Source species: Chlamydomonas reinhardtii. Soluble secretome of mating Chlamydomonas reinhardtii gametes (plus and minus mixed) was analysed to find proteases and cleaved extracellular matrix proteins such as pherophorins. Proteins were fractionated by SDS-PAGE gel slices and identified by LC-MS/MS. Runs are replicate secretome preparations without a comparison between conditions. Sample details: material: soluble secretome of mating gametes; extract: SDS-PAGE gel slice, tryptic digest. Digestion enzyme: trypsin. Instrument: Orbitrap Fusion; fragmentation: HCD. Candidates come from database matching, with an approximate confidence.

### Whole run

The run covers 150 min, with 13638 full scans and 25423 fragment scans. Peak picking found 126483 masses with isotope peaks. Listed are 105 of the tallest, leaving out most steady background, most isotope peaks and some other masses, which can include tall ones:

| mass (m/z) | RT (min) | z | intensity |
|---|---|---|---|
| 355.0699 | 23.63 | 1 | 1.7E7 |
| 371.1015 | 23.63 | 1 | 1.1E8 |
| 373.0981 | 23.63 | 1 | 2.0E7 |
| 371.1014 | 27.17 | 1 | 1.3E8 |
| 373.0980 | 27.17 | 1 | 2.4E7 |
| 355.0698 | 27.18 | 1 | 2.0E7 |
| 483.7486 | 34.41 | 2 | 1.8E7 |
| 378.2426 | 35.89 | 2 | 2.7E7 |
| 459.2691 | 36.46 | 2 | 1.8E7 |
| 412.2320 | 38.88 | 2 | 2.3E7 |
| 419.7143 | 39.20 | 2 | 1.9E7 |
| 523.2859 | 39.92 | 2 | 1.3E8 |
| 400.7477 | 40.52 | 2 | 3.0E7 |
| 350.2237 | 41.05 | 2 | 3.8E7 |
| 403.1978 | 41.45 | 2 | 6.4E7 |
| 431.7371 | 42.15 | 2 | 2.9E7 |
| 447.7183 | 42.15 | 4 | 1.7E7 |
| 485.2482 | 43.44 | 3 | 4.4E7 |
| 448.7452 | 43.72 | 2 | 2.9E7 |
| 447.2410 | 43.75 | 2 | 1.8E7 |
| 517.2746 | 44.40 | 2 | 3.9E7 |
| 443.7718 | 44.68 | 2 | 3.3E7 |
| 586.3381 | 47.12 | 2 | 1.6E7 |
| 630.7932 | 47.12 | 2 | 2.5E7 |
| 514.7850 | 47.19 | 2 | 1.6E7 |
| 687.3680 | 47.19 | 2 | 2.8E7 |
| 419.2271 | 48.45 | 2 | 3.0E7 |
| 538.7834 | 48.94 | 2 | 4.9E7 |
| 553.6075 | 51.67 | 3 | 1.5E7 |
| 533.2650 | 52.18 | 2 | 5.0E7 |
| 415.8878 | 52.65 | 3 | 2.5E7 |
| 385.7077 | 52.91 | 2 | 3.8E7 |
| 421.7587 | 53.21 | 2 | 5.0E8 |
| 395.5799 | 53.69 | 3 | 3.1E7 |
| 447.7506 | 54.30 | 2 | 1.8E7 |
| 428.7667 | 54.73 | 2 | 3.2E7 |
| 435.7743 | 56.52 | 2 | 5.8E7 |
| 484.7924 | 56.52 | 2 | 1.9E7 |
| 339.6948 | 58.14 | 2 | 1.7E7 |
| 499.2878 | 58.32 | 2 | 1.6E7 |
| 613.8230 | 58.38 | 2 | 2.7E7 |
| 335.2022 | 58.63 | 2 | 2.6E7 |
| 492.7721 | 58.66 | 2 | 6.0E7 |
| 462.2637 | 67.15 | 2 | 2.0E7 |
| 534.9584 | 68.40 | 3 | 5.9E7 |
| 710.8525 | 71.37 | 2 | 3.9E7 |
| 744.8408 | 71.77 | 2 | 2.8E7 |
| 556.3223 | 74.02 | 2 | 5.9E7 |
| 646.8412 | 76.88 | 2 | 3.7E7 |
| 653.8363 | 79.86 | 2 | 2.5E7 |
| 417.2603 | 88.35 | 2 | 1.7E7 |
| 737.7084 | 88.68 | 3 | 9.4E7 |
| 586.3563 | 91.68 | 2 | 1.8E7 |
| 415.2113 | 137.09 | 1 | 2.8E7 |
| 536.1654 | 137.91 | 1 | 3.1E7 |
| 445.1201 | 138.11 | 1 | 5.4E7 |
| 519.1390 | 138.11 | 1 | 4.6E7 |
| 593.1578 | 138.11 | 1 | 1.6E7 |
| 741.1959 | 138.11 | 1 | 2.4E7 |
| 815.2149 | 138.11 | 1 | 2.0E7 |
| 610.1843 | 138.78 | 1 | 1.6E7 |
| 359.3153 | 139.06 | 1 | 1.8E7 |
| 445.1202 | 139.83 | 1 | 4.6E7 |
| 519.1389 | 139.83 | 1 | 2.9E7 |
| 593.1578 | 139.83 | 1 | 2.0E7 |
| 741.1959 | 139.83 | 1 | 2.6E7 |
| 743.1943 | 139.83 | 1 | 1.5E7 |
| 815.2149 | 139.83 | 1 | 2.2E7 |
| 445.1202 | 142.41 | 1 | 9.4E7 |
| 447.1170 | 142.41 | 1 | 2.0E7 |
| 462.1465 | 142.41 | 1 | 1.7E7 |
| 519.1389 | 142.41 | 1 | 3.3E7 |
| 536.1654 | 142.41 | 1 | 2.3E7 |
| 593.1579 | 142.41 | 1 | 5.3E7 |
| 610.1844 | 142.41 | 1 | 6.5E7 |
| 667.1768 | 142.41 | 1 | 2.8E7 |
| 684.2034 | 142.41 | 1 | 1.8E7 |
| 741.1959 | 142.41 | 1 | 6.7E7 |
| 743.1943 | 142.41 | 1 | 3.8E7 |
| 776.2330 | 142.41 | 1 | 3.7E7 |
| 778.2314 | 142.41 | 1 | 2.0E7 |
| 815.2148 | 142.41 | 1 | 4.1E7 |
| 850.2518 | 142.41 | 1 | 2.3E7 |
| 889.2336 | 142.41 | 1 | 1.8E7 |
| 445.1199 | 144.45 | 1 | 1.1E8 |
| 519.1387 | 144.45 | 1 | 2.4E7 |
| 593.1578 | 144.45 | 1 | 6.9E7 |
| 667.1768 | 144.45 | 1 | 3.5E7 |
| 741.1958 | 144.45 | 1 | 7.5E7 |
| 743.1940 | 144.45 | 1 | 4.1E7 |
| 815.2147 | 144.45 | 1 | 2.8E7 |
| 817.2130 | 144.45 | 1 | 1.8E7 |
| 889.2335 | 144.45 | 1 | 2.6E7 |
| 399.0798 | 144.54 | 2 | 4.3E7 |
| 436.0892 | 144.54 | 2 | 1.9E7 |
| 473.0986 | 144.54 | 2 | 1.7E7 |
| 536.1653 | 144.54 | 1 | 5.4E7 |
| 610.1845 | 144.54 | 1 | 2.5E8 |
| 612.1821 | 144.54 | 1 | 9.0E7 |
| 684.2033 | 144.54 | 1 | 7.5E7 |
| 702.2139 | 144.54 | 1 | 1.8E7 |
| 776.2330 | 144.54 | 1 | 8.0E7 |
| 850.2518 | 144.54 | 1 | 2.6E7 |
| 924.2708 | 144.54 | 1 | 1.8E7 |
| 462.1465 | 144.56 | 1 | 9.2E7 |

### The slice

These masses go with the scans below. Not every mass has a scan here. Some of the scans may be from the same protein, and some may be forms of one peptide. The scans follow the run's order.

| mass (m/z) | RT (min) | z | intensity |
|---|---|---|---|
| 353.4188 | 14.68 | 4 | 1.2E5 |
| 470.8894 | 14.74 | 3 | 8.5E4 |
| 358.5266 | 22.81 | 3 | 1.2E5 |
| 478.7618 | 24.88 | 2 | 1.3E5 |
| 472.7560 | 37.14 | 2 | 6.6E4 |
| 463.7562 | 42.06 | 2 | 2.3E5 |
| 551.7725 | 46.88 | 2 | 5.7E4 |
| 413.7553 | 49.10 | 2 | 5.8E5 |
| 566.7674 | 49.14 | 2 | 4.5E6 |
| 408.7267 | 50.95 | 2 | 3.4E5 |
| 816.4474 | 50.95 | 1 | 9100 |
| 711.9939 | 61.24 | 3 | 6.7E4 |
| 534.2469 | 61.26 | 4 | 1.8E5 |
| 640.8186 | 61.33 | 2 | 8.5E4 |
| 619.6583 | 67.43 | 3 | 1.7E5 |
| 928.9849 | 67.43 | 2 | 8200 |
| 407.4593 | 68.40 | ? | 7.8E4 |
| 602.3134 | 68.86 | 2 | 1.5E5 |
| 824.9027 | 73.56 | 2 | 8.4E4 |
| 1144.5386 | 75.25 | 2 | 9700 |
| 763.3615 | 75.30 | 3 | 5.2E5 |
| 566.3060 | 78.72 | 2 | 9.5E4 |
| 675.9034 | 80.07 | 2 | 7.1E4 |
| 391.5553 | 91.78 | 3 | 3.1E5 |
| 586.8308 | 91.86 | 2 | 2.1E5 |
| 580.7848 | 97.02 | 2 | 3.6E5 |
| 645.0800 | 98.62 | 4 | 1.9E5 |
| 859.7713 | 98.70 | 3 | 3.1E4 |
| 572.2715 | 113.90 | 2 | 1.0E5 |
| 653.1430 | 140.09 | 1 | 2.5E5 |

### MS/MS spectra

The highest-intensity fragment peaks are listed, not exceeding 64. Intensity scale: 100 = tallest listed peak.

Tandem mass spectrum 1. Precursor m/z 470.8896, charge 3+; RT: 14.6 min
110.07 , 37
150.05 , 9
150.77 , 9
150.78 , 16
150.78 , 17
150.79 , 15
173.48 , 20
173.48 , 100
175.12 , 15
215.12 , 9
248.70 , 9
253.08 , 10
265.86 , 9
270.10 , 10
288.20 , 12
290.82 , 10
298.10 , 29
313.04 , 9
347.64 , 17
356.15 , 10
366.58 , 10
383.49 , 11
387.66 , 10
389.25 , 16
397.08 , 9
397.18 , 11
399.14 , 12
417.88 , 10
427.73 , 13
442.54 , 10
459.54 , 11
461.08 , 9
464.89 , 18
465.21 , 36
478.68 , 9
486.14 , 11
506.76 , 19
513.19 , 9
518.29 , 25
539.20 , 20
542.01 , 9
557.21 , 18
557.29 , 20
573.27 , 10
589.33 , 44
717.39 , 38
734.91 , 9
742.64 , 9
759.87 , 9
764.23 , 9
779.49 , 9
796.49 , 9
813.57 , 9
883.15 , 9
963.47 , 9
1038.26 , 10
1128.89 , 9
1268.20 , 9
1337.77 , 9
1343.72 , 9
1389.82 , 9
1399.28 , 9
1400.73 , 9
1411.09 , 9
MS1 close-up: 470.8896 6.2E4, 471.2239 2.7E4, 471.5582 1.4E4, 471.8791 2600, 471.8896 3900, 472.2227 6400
Ions assigned:
589.33 y5
717.39 y6
110.07 imm. H
465.21 p-NH3 3+
298.10 b2
518.29 y4
539.20 b5-H2O
557.29 y10 2+
506.76 y9 2+
557.21 b5
464.89 p-H2O 3+
347.64 b6 2+
389.25 y3
175.12 y1
427.73 y7 2+
399.14 b3
288.20 y2
397.18 int. HTSA
270.10 a2
Proposed peptides:
  C[Carbamidomethyl]HTSAHQAETLR [high, 99%]

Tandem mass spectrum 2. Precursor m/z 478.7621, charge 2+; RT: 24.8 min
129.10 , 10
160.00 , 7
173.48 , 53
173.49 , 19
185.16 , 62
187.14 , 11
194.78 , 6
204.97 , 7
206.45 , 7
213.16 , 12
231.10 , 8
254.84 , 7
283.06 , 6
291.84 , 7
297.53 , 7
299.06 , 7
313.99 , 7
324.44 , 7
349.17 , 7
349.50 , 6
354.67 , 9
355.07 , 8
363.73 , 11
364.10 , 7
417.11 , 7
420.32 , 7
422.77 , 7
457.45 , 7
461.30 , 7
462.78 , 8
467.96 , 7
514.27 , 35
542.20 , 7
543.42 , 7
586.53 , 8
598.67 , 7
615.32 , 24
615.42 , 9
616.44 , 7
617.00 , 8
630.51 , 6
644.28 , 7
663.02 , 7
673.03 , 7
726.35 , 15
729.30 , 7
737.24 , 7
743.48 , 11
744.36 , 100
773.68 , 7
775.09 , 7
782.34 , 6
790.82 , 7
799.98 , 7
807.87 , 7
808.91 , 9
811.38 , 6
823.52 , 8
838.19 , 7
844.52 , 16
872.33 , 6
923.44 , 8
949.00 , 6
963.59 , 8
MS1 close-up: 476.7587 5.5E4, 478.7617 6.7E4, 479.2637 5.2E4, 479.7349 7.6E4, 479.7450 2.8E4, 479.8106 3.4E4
Ions assigned:
744.36 y6
185.16 a2
514.27 y4
615.32 y5
726.35 y6-H2O
213.16 b2
Proposed peptides:
  VIETPNQR [fairly high, 90%]

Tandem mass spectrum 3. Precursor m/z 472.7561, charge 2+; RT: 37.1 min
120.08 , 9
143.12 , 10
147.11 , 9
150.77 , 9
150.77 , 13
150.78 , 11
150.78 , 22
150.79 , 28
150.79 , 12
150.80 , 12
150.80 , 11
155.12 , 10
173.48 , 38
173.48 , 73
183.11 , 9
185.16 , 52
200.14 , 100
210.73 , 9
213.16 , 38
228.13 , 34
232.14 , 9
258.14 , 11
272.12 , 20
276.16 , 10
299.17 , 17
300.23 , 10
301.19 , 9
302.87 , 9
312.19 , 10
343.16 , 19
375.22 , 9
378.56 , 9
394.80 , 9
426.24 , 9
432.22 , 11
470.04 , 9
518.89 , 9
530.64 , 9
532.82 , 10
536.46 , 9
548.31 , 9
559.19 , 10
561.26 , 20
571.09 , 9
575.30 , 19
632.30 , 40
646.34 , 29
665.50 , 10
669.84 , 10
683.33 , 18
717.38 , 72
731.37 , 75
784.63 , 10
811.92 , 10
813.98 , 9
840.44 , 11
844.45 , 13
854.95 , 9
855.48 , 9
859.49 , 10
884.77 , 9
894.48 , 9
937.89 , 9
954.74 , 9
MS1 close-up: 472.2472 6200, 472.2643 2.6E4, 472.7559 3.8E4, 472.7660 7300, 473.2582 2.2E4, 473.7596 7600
Ions assigned:
200.14 a2
717.38 y7
228.13 b2
646.34 y6
272.12 int. AAE
343.16 int. AAEA
575.30 y5
299.17 b3
258.14 y2-H2O
276.16 y2
147.11 y1
375.22 y3
Proposed peptides:
  NLAAEAVEK [high, 99%]

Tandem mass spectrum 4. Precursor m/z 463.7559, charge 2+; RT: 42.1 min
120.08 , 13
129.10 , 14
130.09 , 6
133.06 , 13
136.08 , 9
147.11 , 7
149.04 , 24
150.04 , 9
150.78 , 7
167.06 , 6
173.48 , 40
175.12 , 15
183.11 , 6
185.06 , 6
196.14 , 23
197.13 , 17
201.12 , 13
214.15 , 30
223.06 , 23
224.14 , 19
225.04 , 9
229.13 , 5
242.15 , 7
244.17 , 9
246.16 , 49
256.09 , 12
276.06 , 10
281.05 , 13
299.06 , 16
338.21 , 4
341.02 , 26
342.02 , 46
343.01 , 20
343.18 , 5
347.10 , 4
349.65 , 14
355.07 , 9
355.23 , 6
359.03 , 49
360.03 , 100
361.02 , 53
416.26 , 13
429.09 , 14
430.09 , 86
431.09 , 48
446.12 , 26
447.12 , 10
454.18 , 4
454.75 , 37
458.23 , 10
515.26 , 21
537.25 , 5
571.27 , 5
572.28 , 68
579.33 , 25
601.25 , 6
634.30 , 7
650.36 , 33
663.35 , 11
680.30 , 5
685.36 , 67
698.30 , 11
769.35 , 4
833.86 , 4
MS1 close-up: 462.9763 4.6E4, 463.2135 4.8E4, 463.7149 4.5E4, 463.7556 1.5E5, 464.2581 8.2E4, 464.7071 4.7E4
Ions assigned:
572.28 y6
685.36 y7
246.16 y2
454.75 p-H2O 2+
214.15 a2
515.26 y5
224.14 b2-H2O
175.12 y1
663.35 b7-H2O
458.23 y4
242.15 b2
355.23 b3
343.18 y7 2+
229.13 y2-NH3
338.21 b3-NH3
Proposed peptides:
  QLLGGPDAR [high, 99%]
Probably mixed in: DC[Carbamidomethyl]AYGLAR (2+, m/z 463.21): b2 276.06, b3 347.10, y4 416.26, y5 579.33, y6 650.36

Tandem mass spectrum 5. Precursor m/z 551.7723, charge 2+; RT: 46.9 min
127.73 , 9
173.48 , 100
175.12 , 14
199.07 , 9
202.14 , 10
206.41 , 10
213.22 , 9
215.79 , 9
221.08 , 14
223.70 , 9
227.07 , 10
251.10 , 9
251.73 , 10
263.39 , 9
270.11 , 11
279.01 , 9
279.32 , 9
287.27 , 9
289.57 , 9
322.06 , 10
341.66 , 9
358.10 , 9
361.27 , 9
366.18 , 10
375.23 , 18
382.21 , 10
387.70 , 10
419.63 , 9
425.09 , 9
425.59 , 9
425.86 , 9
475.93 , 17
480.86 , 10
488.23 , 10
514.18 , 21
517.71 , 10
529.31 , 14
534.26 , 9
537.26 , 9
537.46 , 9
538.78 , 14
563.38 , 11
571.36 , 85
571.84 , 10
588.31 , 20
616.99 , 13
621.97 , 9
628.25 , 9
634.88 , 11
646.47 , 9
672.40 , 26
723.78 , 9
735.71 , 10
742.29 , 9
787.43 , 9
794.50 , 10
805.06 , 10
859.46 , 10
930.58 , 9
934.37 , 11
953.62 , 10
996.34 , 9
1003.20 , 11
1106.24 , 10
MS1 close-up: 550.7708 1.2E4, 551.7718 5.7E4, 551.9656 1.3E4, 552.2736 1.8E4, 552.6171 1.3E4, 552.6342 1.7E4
Ions assigned:
571.36 y5
672.40 y6
514.18 b5-H2O
375.23 y3
175.12 y1
227.07 b2-H2O
787.43 y7
Proposed peptides:
  EDADTPVSLR [high, 99%]

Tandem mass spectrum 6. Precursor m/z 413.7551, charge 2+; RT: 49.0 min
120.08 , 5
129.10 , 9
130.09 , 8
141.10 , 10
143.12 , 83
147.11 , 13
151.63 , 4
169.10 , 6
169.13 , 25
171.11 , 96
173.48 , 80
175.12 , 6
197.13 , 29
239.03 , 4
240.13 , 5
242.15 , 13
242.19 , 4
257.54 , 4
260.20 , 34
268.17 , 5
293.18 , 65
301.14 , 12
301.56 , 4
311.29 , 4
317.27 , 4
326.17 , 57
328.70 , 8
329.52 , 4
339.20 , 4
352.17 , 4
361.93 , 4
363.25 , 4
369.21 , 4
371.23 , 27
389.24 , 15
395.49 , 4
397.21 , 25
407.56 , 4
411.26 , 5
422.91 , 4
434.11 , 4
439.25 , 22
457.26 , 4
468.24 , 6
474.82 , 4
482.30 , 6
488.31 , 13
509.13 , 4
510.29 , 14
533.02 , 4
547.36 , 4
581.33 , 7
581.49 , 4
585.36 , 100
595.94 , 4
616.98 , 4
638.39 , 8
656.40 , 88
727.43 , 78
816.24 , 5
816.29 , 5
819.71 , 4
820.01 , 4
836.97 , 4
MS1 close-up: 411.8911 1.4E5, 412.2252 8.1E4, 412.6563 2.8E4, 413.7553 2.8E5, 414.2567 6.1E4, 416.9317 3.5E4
Ions assigned:
585.36 y5
171.11 b2
656.40 y6
143.12 a2
727.43 y7
293.18 y5 2+
326.17 int. PVE
260.20 y2
197.13 int. PV
371.23 y3-H2O
169.13 int. PV-CO
397.21 int. APVE
439.25 int. PVEL
389.24 y3
147.11 y1
242.15 b3
488.31 y4
141.10 int. AP-CO
129.10 y1-H2O
638.39 y6-H2O
328.70 y6 2+
130.09 y1-NH3
169.10 int. AP
268.17 int. APV
240.13 int. AAP
339.20 b4
242.19 y2-H2O
Proposed peptides:
  VAAPVELK [high, 99%]

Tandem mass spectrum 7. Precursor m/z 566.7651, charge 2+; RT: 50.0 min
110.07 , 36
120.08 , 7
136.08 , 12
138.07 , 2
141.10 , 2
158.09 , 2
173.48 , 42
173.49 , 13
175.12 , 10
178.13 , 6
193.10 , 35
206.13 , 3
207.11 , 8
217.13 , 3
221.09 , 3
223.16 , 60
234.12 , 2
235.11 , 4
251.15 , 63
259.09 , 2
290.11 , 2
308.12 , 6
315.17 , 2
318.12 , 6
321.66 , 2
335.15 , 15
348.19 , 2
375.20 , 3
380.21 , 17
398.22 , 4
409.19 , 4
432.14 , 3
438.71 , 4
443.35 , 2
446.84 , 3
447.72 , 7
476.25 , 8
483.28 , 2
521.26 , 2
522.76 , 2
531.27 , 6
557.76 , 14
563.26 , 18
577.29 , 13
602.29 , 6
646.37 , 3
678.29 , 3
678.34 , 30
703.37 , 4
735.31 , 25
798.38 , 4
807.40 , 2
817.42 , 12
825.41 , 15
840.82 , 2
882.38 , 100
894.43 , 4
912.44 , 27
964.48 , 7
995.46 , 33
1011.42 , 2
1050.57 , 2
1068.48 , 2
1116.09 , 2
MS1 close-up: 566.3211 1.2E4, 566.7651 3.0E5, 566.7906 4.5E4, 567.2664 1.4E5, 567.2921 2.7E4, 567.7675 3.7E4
Ions assigned:
882.38 y7
251.15 b2
223.16 a2
110.07 imm. H
995.46 y8
735.31 y6
563.26 y4
380.21 b3-H2O
335.15 y2
557.76 p-H2O 2+
175.12 y1
120.08 imm. F
318.12 y2-NH3
798.38 b7
398.22 b3
678.29 y5
158.09 y1-NH3
Proposed peptides:
  HLFGDVEC[Carbamidomethyl]R [high, 99%]
Probably mixed in: GYSFTTTAER (2+, m/z 566.77): b2 221.09, b3 308.12, y3 375.20, y4 476.25, y5 577.29, y6 678.34, y7 825.41, y8 912.44

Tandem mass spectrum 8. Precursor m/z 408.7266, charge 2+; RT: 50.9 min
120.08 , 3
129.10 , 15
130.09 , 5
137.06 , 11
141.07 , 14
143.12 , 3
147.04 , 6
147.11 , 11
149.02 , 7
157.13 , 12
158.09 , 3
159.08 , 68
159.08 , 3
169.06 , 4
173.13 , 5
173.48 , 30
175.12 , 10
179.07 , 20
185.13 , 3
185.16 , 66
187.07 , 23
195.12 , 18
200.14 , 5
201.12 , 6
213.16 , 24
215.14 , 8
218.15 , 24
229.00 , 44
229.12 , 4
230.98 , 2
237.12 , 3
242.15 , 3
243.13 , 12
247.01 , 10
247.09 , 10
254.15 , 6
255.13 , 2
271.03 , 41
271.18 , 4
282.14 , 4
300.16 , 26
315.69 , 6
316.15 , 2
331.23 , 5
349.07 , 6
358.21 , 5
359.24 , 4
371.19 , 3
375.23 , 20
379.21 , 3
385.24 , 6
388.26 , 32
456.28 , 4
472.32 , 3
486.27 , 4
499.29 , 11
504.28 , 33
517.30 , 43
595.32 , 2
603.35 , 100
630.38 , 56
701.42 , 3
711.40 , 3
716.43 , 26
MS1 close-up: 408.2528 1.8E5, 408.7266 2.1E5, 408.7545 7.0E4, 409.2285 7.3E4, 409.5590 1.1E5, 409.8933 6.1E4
Ions assigned:
159.08 a2
630.38 y6
517.30 y5
388.26 y4
300.16 b3
218.15 y2
187.07 b2
129.10 y1-H2O
147.11 y1
499.29 y5-H2O
201.12 y2-NH3
315.69 y6 2+
200.14 y2-H2O
130.09 y1-NH3
331.23 y3
169.06 b2-H2O
282.14 b3-H2O
701.42 y7
371.19 int. ALEG
242.15 int. GLA
Proposed peptides:
  DALEGLAK [high, 99%]

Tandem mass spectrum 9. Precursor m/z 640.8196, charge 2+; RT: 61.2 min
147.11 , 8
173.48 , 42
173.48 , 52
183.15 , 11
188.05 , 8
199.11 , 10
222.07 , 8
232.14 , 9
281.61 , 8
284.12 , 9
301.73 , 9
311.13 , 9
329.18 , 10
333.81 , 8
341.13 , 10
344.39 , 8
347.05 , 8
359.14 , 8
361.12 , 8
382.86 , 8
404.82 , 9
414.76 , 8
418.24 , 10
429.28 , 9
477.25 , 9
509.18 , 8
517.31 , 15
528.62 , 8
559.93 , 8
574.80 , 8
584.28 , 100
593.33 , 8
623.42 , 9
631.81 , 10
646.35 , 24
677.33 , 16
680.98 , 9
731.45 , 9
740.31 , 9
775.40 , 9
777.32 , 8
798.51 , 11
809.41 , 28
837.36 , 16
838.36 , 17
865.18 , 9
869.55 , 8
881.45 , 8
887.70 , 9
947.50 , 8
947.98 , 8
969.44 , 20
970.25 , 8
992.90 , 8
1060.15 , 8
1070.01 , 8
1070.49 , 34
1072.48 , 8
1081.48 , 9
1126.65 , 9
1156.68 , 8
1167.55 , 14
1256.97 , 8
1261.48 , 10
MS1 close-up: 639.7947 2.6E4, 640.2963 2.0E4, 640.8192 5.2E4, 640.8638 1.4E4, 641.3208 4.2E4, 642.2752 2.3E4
Ions assigned:
584.28 y10 2+
1070.49 y9
809.41 y7
646.35 y6
969.44 y8
517.31 y5
1167.55 y10
183.15 a2
341.13 int. PTC[Carbamidomethyl]-H2O
418.24 y4
631.81 p-H2O 2+
232.14 y2
359.14 int. PTC[Carbamidomethyl]
Proposed peptides:
  LPTC[Carbamidomethyl]YEVVSGR [high, 99%]

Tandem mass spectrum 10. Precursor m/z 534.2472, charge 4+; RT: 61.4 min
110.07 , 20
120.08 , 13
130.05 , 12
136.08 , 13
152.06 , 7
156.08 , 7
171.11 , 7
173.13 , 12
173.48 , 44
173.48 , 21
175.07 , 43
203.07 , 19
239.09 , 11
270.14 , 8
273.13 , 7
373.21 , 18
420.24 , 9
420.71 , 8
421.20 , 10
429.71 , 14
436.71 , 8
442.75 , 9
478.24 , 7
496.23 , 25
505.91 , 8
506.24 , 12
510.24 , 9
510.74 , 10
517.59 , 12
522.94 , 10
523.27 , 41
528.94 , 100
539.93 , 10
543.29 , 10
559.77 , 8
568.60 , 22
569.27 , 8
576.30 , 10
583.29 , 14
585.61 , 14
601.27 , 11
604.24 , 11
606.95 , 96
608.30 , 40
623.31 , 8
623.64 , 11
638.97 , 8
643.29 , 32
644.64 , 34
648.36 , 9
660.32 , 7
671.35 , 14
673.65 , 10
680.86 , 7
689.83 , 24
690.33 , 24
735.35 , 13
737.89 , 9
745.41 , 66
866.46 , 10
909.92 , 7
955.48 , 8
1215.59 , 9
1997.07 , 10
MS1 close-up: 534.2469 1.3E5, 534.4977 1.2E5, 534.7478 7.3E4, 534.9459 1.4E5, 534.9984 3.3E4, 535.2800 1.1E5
Ions assigned:
606.95 y15 3+
175.07 a2
608.30 y10 2+
644.64 y16 3+
690.33 y11 2+ isotope
689.83 y11 2+
568.60 y14 3+
110.07 imm. H
203.07 b2
671.35 y6-CH4SO
735.35 y6
136.08 imm. Y
120.08 imm. F
506.24 y12 3+ isotope
510.74 y8 2+ isotope
543.29 y5-CH4SO
576.30 y10-CH4SO 2+
673.65 y17 3+
510.24 y8 2+
1215.59 y10
559.77 y9 2+
436.71 y7 2+
955.48 y8-CH4SO
505.91 y12 3+
478.24 y8-CH4SO 2+
909.92 y15 2+
Proposed peptides:
  DSIDSTHYPVFHQM[Oxidation]EGVR [high, 99%]

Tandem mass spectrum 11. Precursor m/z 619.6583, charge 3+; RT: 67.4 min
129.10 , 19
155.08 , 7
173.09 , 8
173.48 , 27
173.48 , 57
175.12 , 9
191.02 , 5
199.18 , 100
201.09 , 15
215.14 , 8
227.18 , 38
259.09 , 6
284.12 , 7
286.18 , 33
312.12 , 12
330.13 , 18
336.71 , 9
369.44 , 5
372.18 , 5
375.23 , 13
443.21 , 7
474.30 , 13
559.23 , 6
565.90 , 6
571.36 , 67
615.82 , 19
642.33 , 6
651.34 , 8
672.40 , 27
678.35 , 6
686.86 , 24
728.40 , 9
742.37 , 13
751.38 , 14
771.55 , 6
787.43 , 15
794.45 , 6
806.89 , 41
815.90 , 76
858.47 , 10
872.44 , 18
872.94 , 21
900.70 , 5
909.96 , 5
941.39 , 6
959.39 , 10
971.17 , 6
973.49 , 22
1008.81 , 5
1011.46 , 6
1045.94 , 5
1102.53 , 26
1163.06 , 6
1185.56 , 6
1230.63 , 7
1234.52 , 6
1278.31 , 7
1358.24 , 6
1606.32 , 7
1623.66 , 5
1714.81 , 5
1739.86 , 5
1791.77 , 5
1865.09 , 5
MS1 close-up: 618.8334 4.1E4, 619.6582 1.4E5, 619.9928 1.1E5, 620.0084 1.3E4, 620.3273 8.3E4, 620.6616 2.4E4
Compared with scan 5, the neutral mass is about 754.42 Da heavier. Shared peaks include that scan's y1, y3, y5, y6 and y7.
Ions assigned:
199.18 a2
815.90 y15 2+
571.36 y5
806.89 y15-H2O 2+
227.18 b2
286.18 y5 2+
672.40 y6
1102.53 y10
686.86 y13 2+
973.49 y9
872.94 y16 2+ isotope
615.82 y11 2+
872.44 y16 2+
330.13 int. EEA
787.43 y7
201.09 int. EA
751.38 y14 2+
375.23 y3
742.37 y14-H2O 2+
474.30 y4
312.12 int. EEA-H2O
858.47 y8
336.71 y6 2+
175.12 y1
651.34 y12 2+
173.09 int. EA-CO
1230.63 y11
443.21 int. LEEA
1185.56 b11
642.33 y12-H2O 2+
259.09 int. EE
372.18 int. LEE
Proposed peptides:
  LLEEAAKEDADTPVSLR [high, 99%]

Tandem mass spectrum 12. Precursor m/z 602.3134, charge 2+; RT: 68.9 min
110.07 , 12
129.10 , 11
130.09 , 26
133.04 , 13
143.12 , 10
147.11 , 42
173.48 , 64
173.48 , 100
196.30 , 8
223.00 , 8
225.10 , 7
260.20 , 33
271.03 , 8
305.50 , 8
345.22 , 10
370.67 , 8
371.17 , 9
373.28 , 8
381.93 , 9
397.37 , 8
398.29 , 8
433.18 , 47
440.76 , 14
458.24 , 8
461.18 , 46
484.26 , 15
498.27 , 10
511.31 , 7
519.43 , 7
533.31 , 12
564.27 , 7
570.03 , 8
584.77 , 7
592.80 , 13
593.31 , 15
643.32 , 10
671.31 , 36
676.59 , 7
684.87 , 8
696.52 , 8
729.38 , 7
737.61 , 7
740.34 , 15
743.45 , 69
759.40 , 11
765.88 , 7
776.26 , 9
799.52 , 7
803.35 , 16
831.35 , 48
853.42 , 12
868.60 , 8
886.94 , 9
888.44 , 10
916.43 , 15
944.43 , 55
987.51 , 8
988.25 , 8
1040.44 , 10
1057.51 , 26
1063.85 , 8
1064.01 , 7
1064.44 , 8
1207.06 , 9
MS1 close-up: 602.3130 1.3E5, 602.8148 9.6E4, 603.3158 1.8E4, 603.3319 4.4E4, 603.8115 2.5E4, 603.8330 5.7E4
Ions assigned:
743.45 y6
944.43 b8
831.35 b7
433.18 a4
461.18 b4
147.11 y1
671.31 b6
260.20 y2
1057.51 b9
130.09 y1-NH3
803.35 a7
484.26 int. PIC[Carbamidomethyl]I
593.31 p-H2O 2+
916.43 a8
440.76 y7 2+
133.04 imm. C(cam)
533.31 y4
110.07 imm. H
129.10 y1-H2O
498.27 y8 2+
643.32 a6
371.17 int. PIC[Carbamidomethyl]
373.28 y3
Proposed peptides:
  [Gln->pyro-Glu]-QPDHPIC[Carbamidomethyl]IIK [high, 99%]

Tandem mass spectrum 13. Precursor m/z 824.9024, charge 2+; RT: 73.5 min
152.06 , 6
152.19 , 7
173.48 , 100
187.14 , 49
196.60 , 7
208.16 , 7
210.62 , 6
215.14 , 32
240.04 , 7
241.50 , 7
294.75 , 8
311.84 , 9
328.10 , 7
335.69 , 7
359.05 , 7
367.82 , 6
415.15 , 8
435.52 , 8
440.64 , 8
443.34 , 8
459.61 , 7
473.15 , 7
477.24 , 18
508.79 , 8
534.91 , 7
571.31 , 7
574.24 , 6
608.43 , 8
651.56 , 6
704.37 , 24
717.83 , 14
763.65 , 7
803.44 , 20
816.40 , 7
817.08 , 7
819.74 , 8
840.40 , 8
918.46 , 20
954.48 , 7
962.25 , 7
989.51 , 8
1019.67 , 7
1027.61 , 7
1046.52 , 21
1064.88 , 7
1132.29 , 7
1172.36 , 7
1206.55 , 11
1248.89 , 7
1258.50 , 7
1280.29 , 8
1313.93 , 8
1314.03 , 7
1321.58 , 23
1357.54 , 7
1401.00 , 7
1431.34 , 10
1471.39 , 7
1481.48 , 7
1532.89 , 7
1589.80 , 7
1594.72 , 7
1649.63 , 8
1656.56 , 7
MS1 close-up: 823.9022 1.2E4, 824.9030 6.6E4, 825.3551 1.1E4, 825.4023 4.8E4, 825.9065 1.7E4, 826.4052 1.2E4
Ions assigned:
187.14 a2
215.14 b2
704.37 y6
1321.58 y12
1046.52 y10
918.46 y8
803.44 y7
477.24 y4
717.83 y13 2+
1206.55 y11
989.51 y9
Proposed peptides:
  TLLDC[Carbamidomethyl]GADVNITNSR [high, 99%]

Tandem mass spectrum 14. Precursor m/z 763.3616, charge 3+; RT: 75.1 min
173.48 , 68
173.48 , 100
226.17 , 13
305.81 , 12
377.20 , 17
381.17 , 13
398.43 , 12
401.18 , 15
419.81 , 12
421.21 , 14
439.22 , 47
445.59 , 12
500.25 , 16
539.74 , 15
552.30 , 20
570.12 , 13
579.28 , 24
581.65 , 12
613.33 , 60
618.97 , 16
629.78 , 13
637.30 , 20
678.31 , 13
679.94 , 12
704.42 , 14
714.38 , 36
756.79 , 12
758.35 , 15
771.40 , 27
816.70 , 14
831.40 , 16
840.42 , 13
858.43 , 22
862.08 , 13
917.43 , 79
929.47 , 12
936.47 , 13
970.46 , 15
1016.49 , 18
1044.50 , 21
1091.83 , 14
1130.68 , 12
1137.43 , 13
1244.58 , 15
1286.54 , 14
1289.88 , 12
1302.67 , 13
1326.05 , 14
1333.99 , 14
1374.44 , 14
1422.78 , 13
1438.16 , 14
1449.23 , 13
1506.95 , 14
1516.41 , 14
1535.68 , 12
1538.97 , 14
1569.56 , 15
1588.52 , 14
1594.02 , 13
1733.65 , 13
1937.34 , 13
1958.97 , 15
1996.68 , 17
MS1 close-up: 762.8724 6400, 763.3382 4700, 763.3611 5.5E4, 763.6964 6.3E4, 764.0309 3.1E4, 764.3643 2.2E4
Ions assigned:
917.43 y7
613.33 b5
439.22 y3
714.38 b6
771.40 b7
858.43 b8
1044.50 b10
552.30 y4
1016.49 y8
377.20 b7-H2O 2+
500.25 b4
401.18 b3
1244.58 y10
840.42 b8-H2O
929.47 b9
Proposed peptides:
  REDVITGSADNNVSDYIYEK [high, 99%]

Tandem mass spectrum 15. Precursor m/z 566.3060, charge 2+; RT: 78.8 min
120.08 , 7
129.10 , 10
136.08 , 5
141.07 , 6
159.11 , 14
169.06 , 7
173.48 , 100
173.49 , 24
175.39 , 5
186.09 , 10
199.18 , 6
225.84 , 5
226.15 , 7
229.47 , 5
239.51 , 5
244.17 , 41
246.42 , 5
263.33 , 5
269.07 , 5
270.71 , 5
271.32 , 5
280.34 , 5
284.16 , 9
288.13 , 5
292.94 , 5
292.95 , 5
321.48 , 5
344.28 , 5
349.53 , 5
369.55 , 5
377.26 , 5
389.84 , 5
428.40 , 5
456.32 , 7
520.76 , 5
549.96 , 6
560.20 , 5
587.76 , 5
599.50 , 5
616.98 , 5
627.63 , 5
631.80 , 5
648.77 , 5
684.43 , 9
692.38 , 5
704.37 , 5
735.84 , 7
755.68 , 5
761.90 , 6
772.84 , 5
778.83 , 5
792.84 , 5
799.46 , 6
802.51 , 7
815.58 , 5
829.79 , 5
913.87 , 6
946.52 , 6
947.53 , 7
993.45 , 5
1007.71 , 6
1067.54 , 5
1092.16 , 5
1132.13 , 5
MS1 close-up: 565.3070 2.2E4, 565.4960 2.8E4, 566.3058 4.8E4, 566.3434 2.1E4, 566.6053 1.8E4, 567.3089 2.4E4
Ions assigned:
244.17 y2
129.10 y1-H2O
186.09 b2
684.43 y6
947.53 y8 isotope
226.15 y2-H2O
456.32 y4
120.08 imm. F
169.06 b2-NH3
946.52 y8
799.46 y7
560.20 b5-NH3
Proposed peptides:
  ANFDEVLVPK [high, 99%]

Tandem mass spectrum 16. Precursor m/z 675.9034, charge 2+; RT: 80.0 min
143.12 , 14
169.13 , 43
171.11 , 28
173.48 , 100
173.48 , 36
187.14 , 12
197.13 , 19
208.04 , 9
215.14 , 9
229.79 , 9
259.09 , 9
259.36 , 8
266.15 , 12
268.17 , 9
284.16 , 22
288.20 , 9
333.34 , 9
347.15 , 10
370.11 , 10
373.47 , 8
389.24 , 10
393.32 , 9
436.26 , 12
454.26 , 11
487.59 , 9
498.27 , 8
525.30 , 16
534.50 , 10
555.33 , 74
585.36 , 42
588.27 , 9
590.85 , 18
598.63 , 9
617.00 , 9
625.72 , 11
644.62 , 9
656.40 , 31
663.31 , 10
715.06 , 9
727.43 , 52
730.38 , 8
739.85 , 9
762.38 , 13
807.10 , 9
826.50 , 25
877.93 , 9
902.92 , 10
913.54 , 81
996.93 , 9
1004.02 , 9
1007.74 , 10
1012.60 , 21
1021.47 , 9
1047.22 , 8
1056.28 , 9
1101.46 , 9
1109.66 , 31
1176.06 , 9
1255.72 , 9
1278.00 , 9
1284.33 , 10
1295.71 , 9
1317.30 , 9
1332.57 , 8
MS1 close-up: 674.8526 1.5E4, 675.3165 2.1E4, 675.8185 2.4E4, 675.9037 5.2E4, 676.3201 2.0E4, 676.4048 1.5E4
Against scan 6, this peptide measures about 524.30 Da heavier. The peaks in common include that scan's y3, y5, y6 and y7. Shifted by that mass, divided by the ion's charge: that scan's y4 to 1012.60 (y10 here), y5 2+ to 555.33 (y11 2+ here), y6 2+ to 590.85 (y12 2+ here).
Ions assigned:
913.54 y9
555.33 y11 2+
727.43 y7
169.13 int. PV-CO
585.36 y5
1109.66 y11
656.40 y6
171.11 b2
826.50 y8
284.16 int. PVS
1012.60 y10
197.13 int. PV
590.85 y12 2+
525.30 b6
143.12 a2
266.15 int. PVS-H2O
454.26 int. PVSVA
389.24 y3
268.17 int. VAP
Proposed peptides:
  AVAPVSVAAPVELK [high, 99%]

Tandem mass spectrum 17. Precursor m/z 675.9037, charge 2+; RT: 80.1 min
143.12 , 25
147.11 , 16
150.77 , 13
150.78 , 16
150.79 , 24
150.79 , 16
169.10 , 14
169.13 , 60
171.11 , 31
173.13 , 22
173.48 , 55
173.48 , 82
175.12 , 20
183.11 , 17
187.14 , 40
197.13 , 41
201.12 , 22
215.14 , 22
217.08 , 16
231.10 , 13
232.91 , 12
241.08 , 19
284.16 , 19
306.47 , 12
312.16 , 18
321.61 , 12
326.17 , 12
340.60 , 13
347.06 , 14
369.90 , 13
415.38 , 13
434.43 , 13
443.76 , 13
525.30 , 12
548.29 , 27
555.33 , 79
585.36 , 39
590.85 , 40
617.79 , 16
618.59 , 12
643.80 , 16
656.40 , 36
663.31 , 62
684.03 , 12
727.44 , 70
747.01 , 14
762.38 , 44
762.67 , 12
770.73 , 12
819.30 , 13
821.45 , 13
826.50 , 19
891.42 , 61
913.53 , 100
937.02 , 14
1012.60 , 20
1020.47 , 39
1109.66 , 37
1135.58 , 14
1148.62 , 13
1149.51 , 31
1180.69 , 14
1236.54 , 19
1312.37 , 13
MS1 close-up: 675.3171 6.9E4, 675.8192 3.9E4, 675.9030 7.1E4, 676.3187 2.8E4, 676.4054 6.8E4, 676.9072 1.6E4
The same precursor as scan 16 and at about the same time. Recurring here: scan 16's y6, y7, y8, y9, y10, y11, y11 2+ and y12 2+.
Ions assigned:
913.53 y9
555.33 y11 2+
727.44 y7
590.85 y12 2+
585.36 y5
1109.66 y11
656.40 y6
171.11 b2
143.12 a2
1012.60 y10
826.50 y8
284.16 int. PVS
147.11 y1
1180.69 y12
525.30 b6
326.17 int. PVE
Proposed peptides:
  AVAPVSVAAPVELK [high, 99%]

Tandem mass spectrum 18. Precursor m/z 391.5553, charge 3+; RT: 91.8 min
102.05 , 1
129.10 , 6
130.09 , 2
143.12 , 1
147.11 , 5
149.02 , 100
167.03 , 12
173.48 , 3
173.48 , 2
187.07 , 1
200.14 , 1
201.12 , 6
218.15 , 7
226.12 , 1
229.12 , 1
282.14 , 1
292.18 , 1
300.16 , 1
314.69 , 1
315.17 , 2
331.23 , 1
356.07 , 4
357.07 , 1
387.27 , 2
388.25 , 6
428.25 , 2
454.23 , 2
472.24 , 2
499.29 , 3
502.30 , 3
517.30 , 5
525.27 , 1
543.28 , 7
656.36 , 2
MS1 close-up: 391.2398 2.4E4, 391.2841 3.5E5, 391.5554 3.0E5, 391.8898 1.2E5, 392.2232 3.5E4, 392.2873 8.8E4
Relative to scan 8, this peptide measures about 356.21 Da heavier. Shared peaks include that scan's y1, y2, y3, y4 and y5. Shifted by that mass: that scan's b2 to 543.28 (b5 here), b3 to 656.36 (b6 here).
Ions assigned:
218.15 y2
543.28 b5
388.25 y4
201.12 a2
129.10 y1-H2O
517.30 y5
147.11 y1
499.29 y5-H2O
472.24 b4
130.09 y1-NH3
315.17 int. KDA
428.25 int. LKDA
454.23 b4-H2O
656.36 b6
300.16 int. DAL
200.14 y2-H2O
331.23 y3
229.12 b2
102.05 imm. E
525.27 b5-H2O
Proposed peptides:
  DLKDALEGLAK [high, 99%]

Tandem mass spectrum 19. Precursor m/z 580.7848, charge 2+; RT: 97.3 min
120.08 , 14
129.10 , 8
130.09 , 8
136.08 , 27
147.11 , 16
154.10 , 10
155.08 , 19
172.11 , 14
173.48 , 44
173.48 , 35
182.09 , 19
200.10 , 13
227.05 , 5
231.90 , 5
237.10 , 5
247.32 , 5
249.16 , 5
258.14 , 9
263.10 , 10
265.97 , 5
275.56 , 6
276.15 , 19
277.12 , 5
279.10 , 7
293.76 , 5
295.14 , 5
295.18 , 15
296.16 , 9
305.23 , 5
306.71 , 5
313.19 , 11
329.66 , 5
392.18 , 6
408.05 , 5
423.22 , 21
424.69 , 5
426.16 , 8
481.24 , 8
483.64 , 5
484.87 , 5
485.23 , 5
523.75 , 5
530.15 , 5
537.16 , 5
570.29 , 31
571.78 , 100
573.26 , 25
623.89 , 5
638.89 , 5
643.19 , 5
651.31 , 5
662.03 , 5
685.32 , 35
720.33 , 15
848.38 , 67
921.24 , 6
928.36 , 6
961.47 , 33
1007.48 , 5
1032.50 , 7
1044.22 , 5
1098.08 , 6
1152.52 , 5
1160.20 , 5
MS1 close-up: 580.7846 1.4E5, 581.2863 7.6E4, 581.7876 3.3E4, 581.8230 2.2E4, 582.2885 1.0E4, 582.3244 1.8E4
Ions assigned:
571.78 p-H2O 2+
848.38 y6
685.32 y5
961.47 y7
570.29 y4
136.08 imm. Y
573.26 b5-H2O
423.22 y3
182.09 b2-H2O
276.15 y2
147.11 y1
720.33 b6-H2O
295.18 b3-H2O
172.11 a2
120.08 imm. F
200.10 b2
313.19 b3
263.10 int. DF
258.14 y2-H2O
296.16 b3-NH3
129.10 y1-H2O
481.24 y7 2+
130.09 y1-NH3
426.16 int. YDF
279.10 int. YD
1032.50 y8
392.18 int. IYD
277.12 int. FE
424.69 y6 2+
295.14 int. FF
Proposed peptides:
  QAIYDFFEK [high, 99%]

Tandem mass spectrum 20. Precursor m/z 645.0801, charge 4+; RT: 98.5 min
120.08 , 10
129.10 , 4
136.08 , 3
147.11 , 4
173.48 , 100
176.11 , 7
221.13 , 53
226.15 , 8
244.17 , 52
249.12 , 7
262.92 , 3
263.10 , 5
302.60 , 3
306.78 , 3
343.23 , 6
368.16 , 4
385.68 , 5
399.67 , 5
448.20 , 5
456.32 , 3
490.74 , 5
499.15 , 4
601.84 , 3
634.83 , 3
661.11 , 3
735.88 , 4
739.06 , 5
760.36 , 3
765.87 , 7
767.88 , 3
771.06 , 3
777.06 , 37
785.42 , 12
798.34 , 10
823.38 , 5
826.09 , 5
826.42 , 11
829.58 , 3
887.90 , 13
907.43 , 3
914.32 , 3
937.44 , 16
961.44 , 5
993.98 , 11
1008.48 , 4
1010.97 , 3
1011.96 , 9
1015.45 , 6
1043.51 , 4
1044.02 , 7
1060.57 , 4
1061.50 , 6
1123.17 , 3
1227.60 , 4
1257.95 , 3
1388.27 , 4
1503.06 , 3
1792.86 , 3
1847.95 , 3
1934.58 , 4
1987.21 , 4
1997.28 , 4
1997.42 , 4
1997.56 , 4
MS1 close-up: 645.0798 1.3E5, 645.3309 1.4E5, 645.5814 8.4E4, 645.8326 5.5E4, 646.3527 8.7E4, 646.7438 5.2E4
Ions assigned:
221.13 a2
244.17 y2
777.06 y20 3+
785.42 y14 2+
826.42 y21 3+ isotope
120.08 imm. F
798.34 b6
1011.96 b17 2+
226.15 y2-H2O
249.12 b2
343.23 y3
1061.50 b18 2+
448.20 b7 2+
399.67 b6 2+
826.09 y21 3+
263.10 int. FD
1008.48 b8
147.11 y1
1060.57 y9
129.10 y1-H2O
735.88 y13 2+
634.83 y11 2+
456.32 y4
136.08 imm. Y
Proposed peptides:
  TFDDRYPIVTTHANFDEVLVPK [high, 99%]

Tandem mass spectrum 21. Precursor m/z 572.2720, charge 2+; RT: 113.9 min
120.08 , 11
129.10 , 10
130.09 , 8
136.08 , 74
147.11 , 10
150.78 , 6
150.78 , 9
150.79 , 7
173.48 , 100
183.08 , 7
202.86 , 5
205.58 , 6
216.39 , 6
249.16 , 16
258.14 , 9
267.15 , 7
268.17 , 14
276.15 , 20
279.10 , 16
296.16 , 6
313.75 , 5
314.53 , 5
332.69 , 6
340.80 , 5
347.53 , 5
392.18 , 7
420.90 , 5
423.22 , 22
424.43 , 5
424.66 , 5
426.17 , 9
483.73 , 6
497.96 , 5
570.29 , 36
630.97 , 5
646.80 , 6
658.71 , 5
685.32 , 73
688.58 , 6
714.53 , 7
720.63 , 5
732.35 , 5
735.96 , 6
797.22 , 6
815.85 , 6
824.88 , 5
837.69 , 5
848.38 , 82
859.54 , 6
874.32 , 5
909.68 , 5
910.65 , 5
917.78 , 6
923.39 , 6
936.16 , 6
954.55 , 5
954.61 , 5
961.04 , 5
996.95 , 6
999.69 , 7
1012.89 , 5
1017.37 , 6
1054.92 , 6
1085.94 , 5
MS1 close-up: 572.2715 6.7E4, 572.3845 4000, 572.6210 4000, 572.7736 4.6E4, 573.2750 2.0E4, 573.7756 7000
Compared with scan 19, this peptide measures about 17.03 Da lighter. Shared peaks include that scan's y1, y2, y3, y4, y5 and y6. Moved by the same mass: that scan's b2 to 183.08, b3 to 296.16.
Ions assigned:
848.38 y6
136.08 imm. Y
685.32 y5
570.29 y4
423.22 y3
276.15 y2
279.10 int. YD
268.17 a3
120.08 imm. F
147.11 y1
129.10 y1-H2O
258.14 y2-H2O
426.17 int. YDF
130.09 y1-NH3
183.08 b2
392.18 int. IYD
296.16 b3
Proposed peptides:
  [Gln->pyro-Glu]-QAIYDFFEK [high, 99%]

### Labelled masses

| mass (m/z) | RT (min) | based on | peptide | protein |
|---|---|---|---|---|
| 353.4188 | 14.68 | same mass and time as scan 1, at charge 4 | C[Carbamidomethyl]HTSAHQAETLR | phenylalanine--tRNA ligase (A0A2K3E0H7) |
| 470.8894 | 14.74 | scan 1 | C[Carbamidomethyl]HTSAHQAETLR | phenylalanine--tRNA ligase (A0A2K3E0H7) |
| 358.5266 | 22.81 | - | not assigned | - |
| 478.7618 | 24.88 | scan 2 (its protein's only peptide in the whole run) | VIETPNQR | RRM domain-containing protein (A0A2K3DGR7) (rests on one peptide) |
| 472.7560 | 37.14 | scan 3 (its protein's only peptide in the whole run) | NLAAEAVEK | Methionine synthase reductase (A0A2K3CUX5) (rests on one peptide) |
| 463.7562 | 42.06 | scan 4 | QLLGGPDAR | Uncharacterized protein (A0A2K3DS08) |
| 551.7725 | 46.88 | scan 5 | EDADTPVSLR | Uncharacterized protein (A0A2K3DS08) |
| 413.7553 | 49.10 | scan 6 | VAAPVELK | phenylalanine--tRNA ligase (A0A2K3E0H7) |
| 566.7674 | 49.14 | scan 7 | HLFGDVEC[Carbamidomethyl]R | phenylalanine--tRNA ligase (A0A2K3E0H7) |
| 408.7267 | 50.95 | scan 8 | DALEGLAK | phenylalanine--tRNA ligase (A0A2K3E0H7) |
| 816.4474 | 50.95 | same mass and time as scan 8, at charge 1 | DALEGLAK | phenylalanine--tRNA ligase (A0A2K3E0H7) |
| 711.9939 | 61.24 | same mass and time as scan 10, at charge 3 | DSIDSTHYPVFHQM[Oxidation]EGVR | phenylalanine--tRNA ligase (A0A2K3E0H7) |
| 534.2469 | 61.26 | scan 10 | DSIDSTHYPVFHQM[Oxidation]EGVR | phenylalanine--tRNA ligase (A0A2K3E0H7) |
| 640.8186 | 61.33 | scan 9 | LPTC[Carbamidomethyl]YEVVSGR | Zinc finger PHD-type domain-containing protein (A0A2K3DAH9) |
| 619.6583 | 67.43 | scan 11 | LLEEAAKEDADTPVSLR | Uncharacterized protein (A0A2K3DS08) |
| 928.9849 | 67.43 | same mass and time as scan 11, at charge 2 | LLEEAAKEDADTPVSLR | Uncharacterized protein (A0A2K3DS08) |
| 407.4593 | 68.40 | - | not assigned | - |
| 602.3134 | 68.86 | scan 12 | [Gln->pyro-Glu]-QPDHPIC[Carbamidomethyl]IIK | phenylalanine--tRNA ligase (A0A2K3E0H7) |
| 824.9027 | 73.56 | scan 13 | TLLDC[Carbamidomethyl]GADVNITNSR | Uncharacterized protein (A0A2K3DS08) |
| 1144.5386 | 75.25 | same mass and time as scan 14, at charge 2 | REDVITGSADNNVSDYIYEK | phenylalanine--tRNA ligase (A0A2K3E0H7) |
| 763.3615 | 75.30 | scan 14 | REDVITGSADNNVSDYIYEK | phenylalanine--tRNA ligase (A0A2K3E0H7) |
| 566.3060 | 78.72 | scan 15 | ANFDEVLVPK | phenylalanine--tRNA ligase (A0A2K3E0H7) |
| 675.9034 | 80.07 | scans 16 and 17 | AVAPVSVAAPVELK | phenylalanine--tRNA ligase (A0A2K3E0H7) |
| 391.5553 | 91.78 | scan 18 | DLKDALEGLAK | phenylalanine--tRNA ligase (A0A2K3E0H7) |
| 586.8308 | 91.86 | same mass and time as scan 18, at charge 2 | DLKDALEGLAK | phenylalanine--tRNA ligase (A0A2K3E0H7) |
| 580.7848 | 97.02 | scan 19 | QAIYDFFEK | phenylalanine--tRNA ligase (A0A2K3E0H7) |
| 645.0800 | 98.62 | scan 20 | TFDDRYPIVTTHANFDEVLVPK | phenylalanine--tRNA ligase (A0A2K3E0H7) |
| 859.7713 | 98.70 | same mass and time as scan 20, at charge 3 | TFDDRYPIVTTHANFDEVLVPK | phenylalanine--tRNA ligase (A0A2K3E0H7) |
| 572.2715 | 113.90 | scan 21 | [Gln->pyro-Glu]-QAIYDFFEK | phenylalanine--tRNA ligase (A0A2K3E0H7) |
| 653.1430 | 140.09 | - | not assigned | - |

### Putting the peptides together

- Scans 1, 6, 7, 8, 10, 12, 14, 15, 16, 17, 18, 19, 20 and 21: 12 peptides of phenylalanine--tRNA ligase (CHLRE_02g079600v5, A0A2K3E0H7). These scans cover residues 51-64, 70-89, 97-115, 123-144, 165-176, 192-209 and 230-249 of its 434 residues.
- Scans 4, 5, 11 and 13: 4 peptides of Uncharacterized protein (CHLRE_05g248100v5, A0A2K3DS08). These scans cover residues 55-69, 119-127 and 143-159 of its 438 residues.